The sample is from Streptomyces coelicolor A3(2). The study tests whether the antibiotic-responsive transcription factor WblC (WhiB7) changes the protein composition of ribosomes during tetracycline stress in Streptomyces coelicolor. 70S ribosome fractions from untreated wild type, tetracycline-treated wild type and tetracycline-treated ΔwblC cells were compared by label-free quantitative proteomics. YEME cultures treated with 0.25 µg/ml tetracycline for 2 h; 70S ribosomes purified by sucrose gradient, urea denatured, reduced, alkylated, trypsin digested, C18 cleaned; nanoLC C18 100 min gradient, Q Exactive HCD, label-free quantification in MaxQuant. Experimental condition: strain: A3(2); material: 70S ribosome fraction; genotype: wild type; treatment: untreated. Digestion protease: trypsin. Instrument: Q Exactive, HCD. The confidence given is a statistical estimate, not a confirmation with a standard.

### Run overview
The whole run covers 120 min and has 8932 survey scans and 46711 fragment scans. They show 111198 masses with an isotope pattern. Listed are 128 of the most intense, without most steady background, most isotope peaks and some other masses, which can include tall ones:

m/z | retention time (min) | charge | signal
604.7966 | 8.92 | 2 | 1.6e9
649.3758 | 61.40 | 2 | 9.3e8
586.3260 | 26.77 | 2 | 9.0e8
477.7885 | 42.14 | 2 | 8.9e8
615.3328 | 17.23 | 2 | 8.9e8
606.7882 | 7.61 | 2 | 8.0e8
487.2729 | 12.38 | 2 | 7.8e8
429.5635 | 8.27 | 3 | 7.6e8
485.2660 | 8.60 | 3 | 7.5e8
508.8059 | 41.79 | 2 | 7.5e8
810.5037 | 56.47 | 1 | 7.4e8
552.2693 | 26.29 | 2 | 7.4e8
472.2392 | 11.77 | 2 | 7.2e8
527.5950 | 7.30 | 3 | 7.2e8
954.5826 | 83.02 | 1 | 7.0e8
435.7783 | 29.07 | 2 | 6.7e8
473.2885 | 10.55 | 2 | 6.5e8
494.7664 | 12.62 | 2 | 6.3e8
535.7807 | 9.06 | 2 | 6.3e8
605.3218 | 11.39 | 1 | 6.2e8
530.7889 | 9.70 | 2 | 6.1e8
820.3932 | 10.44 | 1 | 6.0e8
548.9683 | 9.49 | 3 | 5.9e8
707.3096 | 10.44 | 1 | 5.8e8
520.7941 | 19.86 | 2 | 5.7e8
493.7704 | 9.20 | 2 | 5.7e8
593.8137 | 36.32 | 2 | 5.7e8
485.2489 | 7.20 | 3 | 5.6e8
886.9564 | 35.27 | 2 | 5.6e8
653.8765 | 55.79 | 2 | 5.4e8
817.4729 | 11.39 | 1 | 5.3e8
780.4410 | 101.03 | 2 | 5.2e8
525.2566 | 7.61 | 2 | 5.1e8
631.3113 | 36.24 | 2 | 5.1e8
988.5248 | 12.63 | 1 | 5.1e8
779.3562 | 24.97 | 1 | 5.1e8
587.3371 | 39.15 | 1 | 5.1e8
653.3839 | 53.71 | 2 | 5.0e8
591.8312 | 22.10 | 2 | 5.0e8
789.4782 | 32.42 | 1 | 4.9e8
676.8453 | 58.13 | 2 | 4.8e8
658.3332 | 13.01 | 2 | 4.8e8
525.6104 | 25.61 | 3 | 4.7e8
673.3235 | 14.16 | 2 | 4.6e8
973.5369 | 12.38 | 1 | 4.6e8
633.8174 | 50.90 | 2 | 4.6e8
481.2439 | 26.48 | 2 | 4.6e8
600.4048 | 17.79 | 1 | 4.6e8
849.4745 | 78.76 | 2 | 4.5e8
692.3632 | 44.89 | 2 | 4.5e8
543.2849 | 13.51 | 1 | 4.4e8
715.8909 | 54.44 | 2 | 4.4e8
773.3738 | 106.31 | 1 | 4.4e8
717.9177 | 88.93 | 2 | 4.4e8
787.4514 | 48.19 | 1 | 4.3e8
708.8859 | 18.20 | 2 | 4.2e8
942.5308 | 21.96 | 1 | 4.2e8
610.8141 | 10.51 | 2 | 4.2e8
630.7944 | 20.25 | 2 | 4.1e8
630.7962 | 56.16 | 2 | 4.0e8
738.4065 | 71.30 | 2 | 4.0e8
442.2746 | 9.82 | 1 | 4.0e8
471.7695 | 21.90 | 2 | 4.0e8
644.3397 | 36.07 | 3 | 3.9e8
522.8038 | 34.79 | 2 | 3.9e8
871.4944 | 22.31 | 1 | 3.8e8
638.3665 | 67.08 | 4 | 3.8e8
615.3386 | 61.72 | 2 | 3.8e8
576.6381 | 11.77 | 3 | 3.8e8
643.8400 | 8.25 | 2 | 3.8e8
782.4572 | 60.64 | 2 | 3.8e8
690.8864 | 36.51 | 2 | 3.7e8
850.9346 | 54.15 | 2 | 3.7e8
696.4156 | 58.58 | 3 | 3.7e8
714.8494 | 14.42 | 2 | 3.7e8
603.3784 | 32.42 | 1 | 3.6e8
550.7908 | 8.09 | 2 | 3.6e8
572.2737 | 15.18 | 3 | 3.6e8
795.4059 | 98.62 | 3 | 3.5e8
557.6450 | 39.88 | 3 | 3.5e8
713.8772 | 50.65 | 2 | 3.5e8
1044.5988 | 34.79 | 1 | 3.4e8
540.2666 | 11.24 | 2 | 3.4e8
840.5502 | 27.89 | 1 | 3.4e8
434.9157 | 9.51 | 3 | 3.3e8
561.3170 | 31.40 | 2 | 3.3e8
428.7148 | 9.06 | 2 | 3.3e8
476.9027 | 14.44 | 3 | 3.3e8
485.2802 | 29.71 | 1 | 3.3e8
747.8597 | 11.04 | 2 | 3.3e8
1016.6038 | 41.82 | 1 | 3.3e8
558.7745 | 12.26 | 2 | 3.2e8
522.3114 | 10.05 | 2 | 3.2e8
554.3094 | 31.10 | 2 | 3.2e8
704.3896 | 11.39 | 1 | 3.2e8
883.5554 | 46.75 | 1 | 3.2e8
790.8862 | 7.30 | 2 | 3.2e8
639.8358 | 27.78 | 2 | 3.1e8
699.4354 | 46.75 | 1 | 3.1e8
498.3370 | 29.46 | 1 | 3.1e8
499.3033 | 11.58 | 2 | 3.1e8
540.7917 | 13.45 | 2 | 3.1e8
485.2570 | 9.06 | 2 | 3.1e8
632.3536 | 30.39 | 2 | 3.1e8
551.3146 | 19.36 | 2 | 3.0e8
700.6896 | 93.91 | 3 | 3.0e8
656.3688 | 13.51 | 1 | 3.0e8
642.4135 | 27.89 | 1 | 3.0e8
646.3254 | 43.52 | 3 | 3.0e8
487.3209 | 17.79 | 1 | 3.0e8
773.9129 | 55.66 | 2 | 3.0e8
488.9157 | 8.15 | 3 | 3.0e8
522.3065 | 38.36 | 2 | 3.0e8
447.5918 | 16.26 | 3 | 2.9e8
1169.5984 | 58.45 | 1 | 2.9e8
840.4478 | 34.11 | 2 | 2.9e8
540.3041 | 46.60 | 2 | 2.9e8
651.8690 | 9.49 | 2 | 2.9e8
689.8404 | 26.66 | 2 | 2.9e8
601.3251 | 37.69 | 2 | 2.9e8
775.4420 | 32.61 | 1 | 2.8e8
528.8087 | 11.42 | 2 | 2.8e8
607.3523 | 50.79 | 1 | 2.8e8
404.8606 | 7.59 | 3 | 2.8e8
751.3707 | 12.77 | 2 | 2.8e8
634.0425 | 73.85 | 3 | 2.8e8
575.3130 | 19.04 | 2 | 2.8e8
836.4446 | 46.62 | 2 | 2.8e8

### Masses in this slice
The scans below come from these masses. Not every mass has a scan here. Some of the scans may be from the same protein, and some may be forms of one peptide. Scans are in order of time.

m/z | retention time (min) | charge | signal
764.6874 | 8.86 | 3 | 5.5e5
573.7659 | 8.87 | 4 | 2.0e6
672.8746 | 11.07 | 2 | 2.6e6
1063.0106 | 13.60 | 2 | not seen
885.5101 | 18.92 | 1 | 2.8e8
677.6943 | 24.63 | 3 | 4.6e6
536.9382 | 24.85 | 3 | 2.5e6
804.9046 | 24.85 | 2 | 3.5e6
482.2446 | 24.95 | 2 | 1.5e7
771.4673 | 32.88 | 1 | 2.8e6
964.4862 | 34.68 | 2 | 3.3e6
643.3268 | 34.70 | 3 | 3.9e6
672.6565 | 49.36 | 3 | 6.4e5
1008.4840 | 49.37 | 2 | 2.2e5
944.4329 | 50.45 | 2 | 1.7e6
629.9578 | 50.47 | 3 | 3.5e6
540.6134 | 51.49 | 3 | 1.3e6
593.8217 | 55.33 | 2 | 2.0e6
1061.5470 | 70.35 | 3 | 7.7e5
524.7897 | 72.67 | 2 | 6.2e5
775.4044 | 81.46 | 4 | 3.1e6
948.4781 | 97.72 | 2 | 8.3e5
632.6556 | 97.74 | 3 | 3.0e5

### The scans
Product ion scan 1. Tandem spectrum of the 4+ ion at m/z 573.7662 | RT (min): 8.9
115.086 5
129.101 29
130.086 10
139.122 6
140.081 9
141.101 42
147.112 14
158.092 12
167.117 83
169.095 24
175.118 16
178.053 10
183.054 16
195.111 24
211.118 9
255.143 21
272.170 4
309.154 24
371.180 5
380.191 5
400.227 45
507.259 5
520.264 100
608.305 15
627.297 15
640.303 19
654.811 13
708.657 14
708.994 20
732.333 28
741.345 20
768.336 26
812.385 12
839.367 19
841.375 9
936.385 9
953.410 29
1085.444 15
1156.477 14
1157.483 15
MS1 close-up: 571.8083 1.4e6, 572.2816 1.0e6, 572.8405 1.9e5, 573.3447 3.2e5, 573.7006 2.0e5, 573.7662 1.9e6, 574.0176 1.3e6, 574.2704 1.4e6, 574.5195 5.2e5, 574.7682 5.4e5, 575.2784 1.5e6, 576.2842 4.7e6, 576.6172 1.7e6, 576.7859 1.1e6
Fragment matches: [(520.26, "y10 2+"), (400.23, "y4"), (141.10, "a2"), (732.33, "y21 3+"), (169.10, "b2"), (255.14, "y2-NH3"), (708.99, "y20 3+ M+1"), (741.35, "y7"), (175.12, "y1"), (627.30, "y18 3+"), (708.66, "y20 3+"), (654.81, "y13 2+"), (158.09, "y1-NH3"), (812.39, "y8"), (371.18, "y7 2+"), (272.17, "y2")]
Assignment: PAEDTNAERPGDARAPEDGAPR - good

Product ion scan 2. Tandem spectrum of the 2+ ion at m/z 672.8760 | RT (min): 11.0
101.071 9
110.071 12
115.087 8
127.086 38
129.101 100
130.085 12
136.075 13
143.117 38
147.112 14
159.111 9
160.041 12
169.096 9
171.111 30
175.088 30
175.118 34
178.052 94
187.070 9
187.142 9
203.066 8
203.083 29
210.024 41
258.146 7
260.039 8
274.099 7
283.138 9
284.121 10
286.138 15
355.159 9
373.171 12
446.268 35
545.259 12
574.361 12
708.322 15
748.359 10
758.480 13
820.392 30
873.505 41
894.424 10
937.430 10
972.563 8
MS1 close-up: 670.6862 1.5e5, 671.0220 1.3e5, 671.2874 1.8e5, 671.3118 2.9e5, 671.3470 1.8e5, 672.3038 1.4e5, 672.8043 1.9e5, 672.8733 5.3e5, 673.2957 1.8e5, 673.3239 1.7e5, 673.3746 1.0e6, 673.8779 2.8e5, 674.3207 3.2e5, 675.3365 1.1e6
Fragment matches: [(129.10, "y1-H2O"), (873.51, "y8"), (143.12, "a2"), (446.27, "y4"), (171.11, "b2"), (286.14, "b3"), (147.11, "y1"), (758.48, "y7"), (130.09, "y1-NH3"), (373.17, "b4"), (574.36, "y5"), (355.16, "b4-H2O"), (274.10, "ADS internal"), (258.15, "a3")]
Assignment: VADSVDALKGNKK - firm

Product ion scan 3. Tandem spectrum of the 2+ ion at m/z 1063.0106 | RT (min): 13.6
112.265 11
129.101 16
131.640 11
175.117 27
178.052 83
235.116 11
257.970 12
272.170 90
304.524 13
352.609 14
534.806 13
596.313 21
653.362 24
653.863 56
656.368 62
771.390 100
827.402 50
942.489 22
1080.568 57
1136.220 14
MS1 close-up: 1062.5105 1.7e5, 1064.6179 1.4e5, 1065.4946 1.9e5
Fragment matches: none
Assignment: unknown

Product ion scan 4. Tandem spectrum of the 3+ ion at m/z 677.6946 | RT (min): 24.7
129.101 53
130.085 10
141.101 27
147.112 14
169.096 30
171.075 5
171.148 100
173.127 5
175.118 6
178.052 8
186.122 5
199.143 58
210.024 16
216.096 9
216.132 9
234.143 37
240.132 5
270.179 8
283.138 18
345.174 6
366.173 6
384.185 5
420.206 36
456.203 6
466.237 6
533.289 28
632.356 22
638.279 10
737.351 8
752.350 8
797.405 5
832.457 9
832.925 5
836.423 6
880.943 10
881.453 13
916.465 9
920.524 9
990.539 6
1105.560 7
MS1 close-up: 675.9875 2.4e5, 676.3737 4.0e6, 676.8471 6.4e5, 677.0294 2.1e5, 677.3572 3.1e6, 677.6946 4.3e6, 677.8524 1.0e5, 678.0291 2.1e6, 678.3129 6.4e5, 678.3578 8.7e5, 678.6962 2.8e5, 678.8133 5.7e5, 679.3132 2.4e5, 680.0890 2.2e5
Fragment matches: [(171.15, "a2"), (199.14, "b2"), (129.10, "y1-H2O"), (234.14, "y2"), (420.21, "y4"), (169.10, "AP internal"), (533.29, "y5"), (141.10, "AP-CO internal"), (632.36, "y6"), (283.14, "PAN internal"), (147.11, "y1"), (880.94, "y18 2+"), (130.09, "y1-NH3"), (216.13, "y2-H2O"), (216.10, "NT internal"), (916.47, "y19 2+"), (270.18, "b3"), (1105.56, "y11"), (345.17, "y3-H2O"), (990.54, "y10"), (384.19, "PANT internal"), (240.13, "APA internal"), (797.41, "b9"), (186.12, "GK internal")]
Assignment: VVAPANTSGKDGTTVVIGESK picked at isotope +1 - firm

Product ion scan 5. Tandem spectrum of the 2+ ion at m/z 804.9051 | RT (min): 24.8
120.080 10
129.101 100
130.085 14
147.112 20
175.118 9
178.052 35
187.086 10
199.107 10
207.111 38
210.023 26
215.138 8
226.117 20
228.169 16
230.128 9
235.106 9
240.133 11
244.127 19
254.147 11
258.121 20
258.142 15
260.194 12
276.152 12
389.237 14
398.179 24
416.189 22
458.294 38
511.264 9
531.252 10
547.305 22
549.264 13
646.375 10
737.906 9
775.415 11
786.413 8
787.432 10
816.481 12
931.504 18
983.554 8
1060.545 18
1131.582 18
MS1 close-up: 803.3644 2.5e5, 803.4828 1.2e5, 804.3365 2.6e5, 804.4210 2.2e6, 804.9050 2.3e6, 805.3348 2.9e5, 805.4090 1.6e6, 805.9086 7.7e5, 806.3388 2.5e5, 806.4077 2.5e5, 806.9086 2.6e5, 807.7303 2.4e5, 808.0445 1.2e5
Fragment matches: [(129.10, "y1-H2O"), (458.29, "y4"), (207.11, "a2"), (147.11, "y1"), (1060.55, "y10"), (1131.58, "y11"), (931.50, "y9"), (130.09, "y1-NH3"), (549.26, "b5"), (260.19, "y2"), (775.42, "y7"), (120.08, "imm(F)"), (531.25, "b5-H2O"), (646.38, "y6"), (235.11, "b2")]
Assignment: SFDKAEGVESTPTIK - firm

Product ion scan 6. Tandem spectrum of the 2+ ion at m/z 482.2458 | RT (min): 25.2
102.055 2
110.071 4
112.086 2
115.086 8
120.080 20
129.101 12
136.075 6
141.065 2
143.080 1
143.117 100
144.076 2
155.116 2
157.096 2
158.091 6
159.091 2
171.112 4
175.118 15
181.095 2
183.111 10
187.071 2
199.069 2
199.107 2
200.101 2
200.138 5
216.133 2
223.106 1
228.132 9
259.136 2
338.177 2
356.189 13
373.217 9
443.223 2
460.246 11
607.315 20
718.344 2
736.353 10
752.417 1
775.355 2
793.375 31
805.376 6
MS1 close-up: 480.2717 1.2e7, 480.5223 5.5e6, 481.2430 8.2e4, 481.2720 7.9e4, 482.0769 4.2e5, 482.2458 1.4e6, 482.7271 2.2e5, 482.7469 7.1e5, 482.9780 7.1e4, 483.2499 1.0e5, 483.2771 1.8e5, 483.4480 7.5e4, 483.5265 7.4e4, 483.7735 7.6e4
Fragment matches: none
Assignment: not identified

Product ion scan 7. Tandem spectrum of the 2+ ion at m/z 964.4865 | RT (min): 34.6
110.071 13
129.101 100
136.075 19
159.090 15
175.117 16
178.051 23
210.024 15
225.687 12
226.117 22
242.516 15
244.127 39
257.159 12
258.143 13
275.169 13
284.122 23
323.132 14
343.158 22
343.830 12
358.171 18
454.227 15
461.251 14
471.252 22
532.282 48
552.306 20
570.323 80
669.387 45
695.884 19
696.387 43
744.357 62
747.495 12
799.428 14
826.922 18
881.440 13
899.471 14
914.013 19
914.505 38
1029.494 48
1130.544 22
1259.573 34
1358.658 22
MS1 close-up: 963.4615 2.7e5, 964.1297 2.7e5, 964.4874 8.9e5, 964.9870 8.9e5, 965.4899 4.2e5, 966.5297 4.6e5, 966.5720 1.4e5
Fragment matches: [(129.10, "y1-H2O"), (570.32, "b5"), (744.36, "y6"), (532.28, "y4"), (1029.49, "y9"), (669.39, "b6"), (244.13, "DK internal"), (1259.57, "y11"), (284.12, "PDA internal"), (343.16, "b3"), (1130.54, "y10"), (1358.66, "y12"), (471.25, "b4"), (552.31, "b5-H2O"), (358.17, "NDK internal"), (159.09, "imm(W)"), (454.23, "b4-NH3"), (461.25, "y3"), (899.47, "b8"), (275.17, "y2"), (258.14, "y2-NH3"), (257.16, "y2-H2O")]
Assignment: INDKVVETPSTPDAWQK - firm

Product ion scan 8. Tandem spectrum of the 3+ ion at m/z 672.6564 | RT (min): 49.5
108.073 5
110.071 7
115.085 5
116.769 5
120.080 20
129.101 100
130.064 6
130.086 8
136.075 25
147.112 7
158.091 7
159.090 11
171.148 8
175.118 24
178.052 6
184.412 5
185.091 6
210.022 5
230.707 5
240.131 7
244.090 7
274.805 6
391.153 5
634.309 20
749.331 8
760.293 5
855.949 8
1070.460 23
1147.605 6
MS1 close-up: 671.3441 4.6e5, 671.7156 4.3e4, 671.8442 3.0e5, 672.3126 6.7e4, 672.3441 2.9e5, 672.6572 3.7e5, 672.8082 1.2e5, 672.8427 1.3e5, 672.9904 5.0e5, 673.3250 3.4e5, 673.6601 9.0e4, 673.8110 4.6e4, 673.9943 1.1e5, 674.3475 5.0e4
Fragment matches: [(136.08, "imm(Y)"), (175.12, "y1"), (1070.46, "y9"), (634.31, "y5"), (120.08, "imm(F)"), (159.09, "imm(W)"), (749.33, "y6"), (158.09, "y1-NH3")]
Assignment: KFQDAVEKGTYDAWAMR - good

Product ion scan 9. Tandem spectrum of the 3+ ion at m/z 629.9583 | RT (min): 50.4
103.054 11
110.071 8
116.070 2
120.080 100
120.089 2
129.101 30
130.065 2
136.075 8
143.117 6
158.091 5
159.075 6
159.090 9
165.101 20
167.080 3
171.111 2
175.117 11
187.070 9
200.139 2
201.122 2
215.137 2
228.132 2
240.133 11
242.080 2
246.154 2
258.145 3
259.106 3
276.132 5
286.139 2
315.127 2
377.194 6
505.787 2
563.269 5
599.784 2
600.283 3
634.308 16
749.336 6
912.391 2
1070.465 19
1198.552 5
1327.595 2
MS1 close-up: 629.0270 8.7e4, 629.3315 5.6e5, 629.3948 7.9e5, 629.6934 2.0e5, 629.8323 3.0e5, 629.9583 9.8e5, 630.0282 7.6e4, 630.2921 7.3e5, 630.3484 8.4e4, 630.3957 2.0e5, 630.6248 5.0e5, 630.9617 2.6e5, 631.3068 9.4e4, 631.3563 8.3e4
Compared with scan 8, this peptide measures about 128.09 Da lighter. Recurring here: scan 8's y1, y5, y6 and y9.
Fragment matches: [(120.08, "imm(F)"), (1070.47, "y9"), (634.31, "y5"), (240.13, "EK-H2O internal"), (175.12, "y1"), (187.07, "DA internal"), (159.09, "imm(W)"), (136.08, "imm(Y)"), (749.34, "y6"), (377.19, "y3"), (159.08, "GT internal"), (143.12, "AV-CO internal"), (276.13, "b2"), (563.27, "y4"), (158.09, "y1-NH3"), (1198.55, "y10"), (258.15, "EK internal"), (600.28, "y10 2+ M+1"), (259.11, "b2-NH3"), (1327.60, "y11"), (599.78, "y10 2+"), (286.14, "DAV internal"), (912.39, "y7"), (315.13, "QDA internal"), (171.11, "AV internal")]
Assignment: FQDAVEKGTYDAWAMR - firm

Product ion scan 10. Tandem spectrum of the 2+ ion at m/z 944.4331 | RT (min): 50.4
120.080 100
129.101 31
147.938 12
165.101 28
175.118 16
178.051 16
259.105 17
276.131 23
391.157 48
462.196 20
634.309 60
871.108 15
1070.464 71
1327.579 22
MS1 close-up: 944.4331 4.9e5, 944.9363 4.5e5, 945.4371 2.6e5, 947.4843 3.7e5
Same neutral mass as scan 9, at another charge and at about the same time. The peaks in common include that scan's b2, y1, y5 and y9.
Fragment matches: [(120.08, "imm(F)"), (1070.46, "y9"), (634.31, "y5"), (391.16, "b3"), (276.13, "b2"), (462.20, "b4"), (259.11, "b2-NH3"), (175.12, "y1")]
Assignment: FQDAVEKGTYDAWAMR - good

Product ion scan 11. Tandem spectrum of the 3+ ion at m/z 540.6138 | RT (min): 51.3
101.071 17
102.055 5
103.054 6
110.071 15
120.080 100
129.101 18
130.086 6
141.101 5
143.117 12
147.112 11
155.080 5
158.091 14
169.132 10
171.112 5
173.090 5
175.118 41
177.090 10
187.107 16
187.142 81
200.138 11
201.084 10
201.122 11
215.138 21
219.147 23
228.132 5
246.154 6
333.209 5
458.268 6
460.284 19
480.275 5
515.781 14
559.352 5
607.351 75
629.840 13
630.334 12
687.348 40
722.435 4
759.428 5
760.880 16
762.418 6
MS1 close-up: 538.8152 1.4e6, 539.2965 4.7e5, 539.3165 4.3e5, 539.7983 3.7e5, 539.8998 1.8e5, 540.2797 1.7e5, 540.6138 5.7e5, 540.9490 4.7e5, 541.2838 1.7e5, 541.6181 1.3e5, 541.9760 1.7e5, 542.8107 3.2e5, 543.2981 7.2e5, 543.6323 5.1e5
Fragment matches: [(120.08, "imm(F)"), (187.14, "TL-CO internal"), (175.12, "y1"), (687.35, "y12 2+"), (219.15, "a2"), (215.14, "TL internal"), (760.88, "y13 2+"), (158.09, "y1-NH3"), (515.78, "y9 2+"), (629.84, "y11 2+"), (143.12, "VA-CO internal"), (201.08, "AE internal"), (458.27, "y8 2+"), (246.15, "y2"), (559.35, "y5"), (102.06, "imm(E)"), (171.11, "VA internal"), (173.09, "AE-CO internal"), (759.43, "y7")]
Assignment: VFDVEDRAETLVAR - firm

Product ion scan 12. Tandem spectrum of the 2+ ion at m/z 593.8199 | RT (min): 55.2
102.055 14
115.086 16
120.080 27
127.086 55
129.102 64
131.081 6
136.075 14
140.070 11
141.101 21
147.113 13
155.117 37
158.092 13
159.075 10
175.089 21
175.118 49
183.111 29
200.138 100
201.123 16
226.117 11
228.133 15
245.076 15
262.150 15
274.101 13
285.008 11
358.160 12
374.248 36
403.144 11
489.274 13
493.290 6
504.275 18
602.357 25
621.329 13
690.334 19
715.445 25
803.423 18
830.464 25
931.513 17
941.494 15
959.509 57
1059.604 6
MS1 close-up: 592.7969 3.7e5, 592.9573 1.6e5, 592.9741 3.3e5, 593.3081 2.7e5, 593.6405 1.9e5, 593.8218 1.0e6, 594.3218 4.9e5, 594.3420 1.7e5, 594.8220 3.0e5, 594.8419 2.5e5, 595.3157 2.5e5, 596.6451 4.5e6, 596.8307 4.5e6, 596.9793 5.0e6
Fragment matches: [(200.14, "a2"), (959.51, "y8"), (175.12, "y1"), (374.25, "y3"), (715.45, "y6"), (830.46, "y7"), (602.36, "y5"), (228.13, "b2"), (245.08, "ED internal"), (941.49, "b8"), (102.06, "imm(E)"), (489.27, "y4"), (158.09, "y1-NH3"), (358.16, "IED internal")]
Assignment: NIEDLLDKAR - firm
Probably mixed in: AMSADEIKKLADLESR/3 at m/z 592.97, with y2 262.15, y4 504.28, y6 690.33, y7 803.42, y8 931.51, y9 1059.60

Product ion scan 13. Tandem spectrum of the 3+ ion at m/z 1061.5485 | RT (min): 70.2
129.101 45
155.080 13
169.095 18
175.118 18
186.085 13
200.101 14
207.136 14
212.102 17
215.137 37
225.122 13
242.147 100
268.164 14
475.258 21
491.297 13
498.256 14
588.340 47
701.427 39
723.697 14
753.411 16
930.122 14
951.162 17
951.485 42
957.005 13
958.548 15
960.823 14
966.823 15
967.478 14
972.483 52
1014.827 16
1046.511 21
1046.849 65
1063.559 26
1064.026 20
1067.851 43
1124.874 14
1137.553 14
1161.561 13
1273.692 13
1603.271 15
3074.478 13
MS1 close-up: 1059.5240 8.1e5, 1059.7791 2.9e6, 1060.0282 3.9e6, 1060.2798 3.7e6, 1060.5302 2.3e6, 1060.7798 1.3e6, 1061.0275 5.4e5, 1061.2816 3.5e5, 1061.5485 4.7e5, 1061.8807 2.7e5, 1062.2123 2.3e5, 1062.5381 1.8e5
Fragment matches: none
Assignment: unassigned

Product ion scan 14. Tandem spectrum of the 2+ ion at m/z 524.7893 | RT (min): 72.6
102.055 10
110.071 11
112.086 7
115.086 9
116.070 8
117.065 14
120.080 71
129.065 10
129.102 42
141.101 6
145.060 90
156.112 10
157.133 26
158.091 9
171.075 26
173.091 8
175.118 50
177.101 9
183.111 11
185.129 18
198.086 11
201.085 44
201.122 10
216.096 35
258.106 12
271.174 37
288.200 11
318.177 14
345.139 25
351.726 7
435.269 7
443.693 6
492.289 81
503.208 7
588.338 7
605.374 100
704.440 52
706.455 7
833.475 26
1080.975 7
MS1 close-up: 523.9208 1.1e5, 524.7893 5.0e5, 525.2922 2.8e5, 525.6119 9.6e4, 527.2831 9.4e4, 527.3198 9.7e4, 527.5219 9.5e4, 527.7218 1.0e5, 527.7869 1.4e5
Fragment matches: [(605.37, "y5"), (145.06, "b2"), (492.29, "y4"), (120.08, "imm(F)"), (704.44, "y6"), (175.12, "y1"), (201.09, "AE internal"), (271.17, "y2-NH3"), (216.10, "b3"), (833.48, "y7"), (345.14, "b4"), (318.18, "LGF internal"), (117.07, "a2"), (258.11, "GAE internal"), (288.20, "y2"), (198.09, "b3-H2O"), (129.07, "GA internal"), (102.06, "imm(E)"), (158.09, "y1-NH3"), (173.09, "AE-CO internal"), (435.27, "y3"), (112.09, "imm(R-NH3)"), (588.34, "y5-NH3")]
Assignment: SGAEVLGFLR - firm

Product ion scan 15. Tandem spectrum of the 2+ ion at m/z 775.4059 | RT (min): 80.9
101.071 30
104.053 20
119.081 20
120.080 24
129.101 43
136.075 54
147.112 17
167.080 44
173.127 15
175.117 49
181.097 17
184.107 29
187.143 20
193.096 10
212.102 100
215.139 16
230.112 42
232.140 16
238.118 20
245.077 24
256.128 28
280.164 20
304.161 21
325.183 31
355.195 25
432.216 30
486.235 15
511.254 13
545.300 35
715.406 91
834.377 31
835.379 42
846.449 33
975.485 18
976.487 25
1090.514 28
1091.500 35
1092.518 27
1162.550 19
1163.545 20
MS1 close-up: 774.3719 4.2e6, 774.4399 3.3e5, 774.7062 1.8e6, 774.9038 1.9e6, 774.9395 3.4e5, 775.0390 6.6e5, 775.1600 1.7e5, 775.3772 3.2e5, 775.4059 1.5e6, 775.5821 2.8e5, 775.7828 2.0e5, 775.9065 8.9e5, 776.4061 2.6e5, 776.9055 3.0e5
Fragment matches: none
Assignment: unknown

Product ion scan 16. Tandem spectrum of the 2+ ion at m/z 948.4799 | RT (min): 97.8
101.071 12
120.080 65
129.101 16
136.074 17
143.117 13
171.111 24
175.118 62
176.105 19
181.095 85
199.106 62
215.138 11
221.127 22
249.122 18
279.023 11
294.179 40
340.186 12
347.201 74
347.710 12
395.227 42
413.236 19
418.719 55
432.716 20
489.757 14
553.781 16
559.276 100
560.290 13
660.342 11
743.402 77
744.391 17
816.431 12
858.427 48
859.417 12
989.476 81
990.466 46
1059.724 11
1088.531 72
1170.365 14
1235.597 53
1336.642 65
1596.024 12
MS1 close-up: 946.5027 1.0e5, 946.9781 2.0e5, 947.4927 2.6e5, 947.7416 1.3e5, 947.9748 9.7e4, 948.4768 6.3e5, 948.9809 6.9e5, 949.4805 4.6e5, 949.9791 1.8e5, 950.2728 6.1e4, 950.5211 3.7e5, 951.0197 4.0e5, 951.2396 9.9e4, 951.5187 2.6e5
Fragment matches: [(559.28, "y5"), (181.10, "TP-H2O internal"), (989.48, "y9"), (743.40, "y7"), (347.20, "y3"), (1088.53, "y10"), (120.08, "imm(F)"), (1336.64, "y12"), (175.12, "y1"), (199.11, "TP internal"), (1235.60, "y11"), (858.43, "y8"), (171.11, "TP-CO internal"), (221.13, "a2"), (413.24, "TPTL internal"), (249.12, "b2"), (215.14, "TL internal")]
Assignment: FTPTLTFVMDALPDTAR - firm

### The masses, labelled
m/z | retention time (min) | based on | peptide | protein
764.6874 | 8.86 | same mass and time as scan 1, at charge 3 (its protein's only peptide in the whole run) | PAEDTNAERPGDARAPEDGAPR | Integral membrane protein (Q9K3J5) (rests on one peptide)
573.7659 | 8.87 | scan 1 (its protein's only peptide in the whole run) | PAEDTNAERPGDARAPEDGAPR | Integral membrane protein (Q9K3J5) (rests on one peptide)
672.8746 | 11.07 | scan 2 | VADSVDALKGNKK | Membrane protein (Q9S2S3)
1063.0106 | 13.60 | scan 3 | unlabelled | -
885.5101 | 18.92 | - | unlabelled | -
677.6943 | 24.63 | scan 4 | VVAPANTSGKDGTTVVIGESK picked at isotope +1 | Membrane protein (Q9S2S3)
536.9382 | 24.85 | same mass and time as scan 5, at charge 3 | SFDKAEGVESTPTIK | Membrane protein (Q9S2S3)
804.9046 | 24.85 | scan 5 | SFDKAEGVESTPTIK | Membrane protein (Q9S2S3)
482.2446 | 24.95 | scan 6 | unlabelled | -
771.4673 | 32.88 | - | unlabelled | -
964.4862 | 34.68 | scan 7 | INDKVVETPSTPDAWQK | Membrane protein (Q9S2S3)
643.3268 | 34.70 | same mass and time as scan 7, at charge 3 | INDKVVETPSTPDAWQK | Membrane protein (Q9S2S3)
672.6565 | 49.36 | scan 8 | KFQDAVEKGTYDAWAMR | Membrane protein (Q9S2S3)
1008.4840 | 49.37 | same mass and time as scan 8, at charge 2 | KFQDAVEKGTYDAWAMR | Membrane protein (Q9S2S3)
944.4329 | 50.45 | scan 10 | FQDAVEKGTYDAWAMR | Membrane protein (Q9S2S3)
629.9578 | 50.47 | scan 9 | FQDAVEKGTYDAWAMR | Membrane protein (Q9S2S3)
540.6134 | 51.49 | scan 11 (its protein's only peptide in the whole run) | VFDVEDRAETLVAR | Iron transport lipoprotein (Q9K467) (rests on one peptide)
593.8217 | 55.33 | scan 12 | NIEDLLDKAR | rbfA
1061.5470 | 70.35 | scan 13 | unlabelled | -
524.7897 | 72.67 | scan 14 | SGAEVLGFLR | ABC transporter ATP-binding protein (Q9KZ60)
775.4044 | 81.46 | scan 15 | unlabelled | -
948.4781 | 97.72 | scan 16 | FTPTLTFVMDALPDTAR | rbfA
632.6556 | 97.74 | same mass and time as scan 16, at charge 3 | FTPTLTFVMDALPDTAR | rbfA

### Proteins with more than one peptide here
- Scans 2, 4, 5, 7, 8, 9 and 10: 6 peptides of Membrane protein (SCO2067, Q9S2S3). These scans cover residues 71-91, 194-222 and 226-257 of its 266 residues.
- Scans 12 and 16: 2 peptides of Ribosome-binding factor A (rbfA, Q9Z527). These scans cover residues 88-114 of its 160 residues.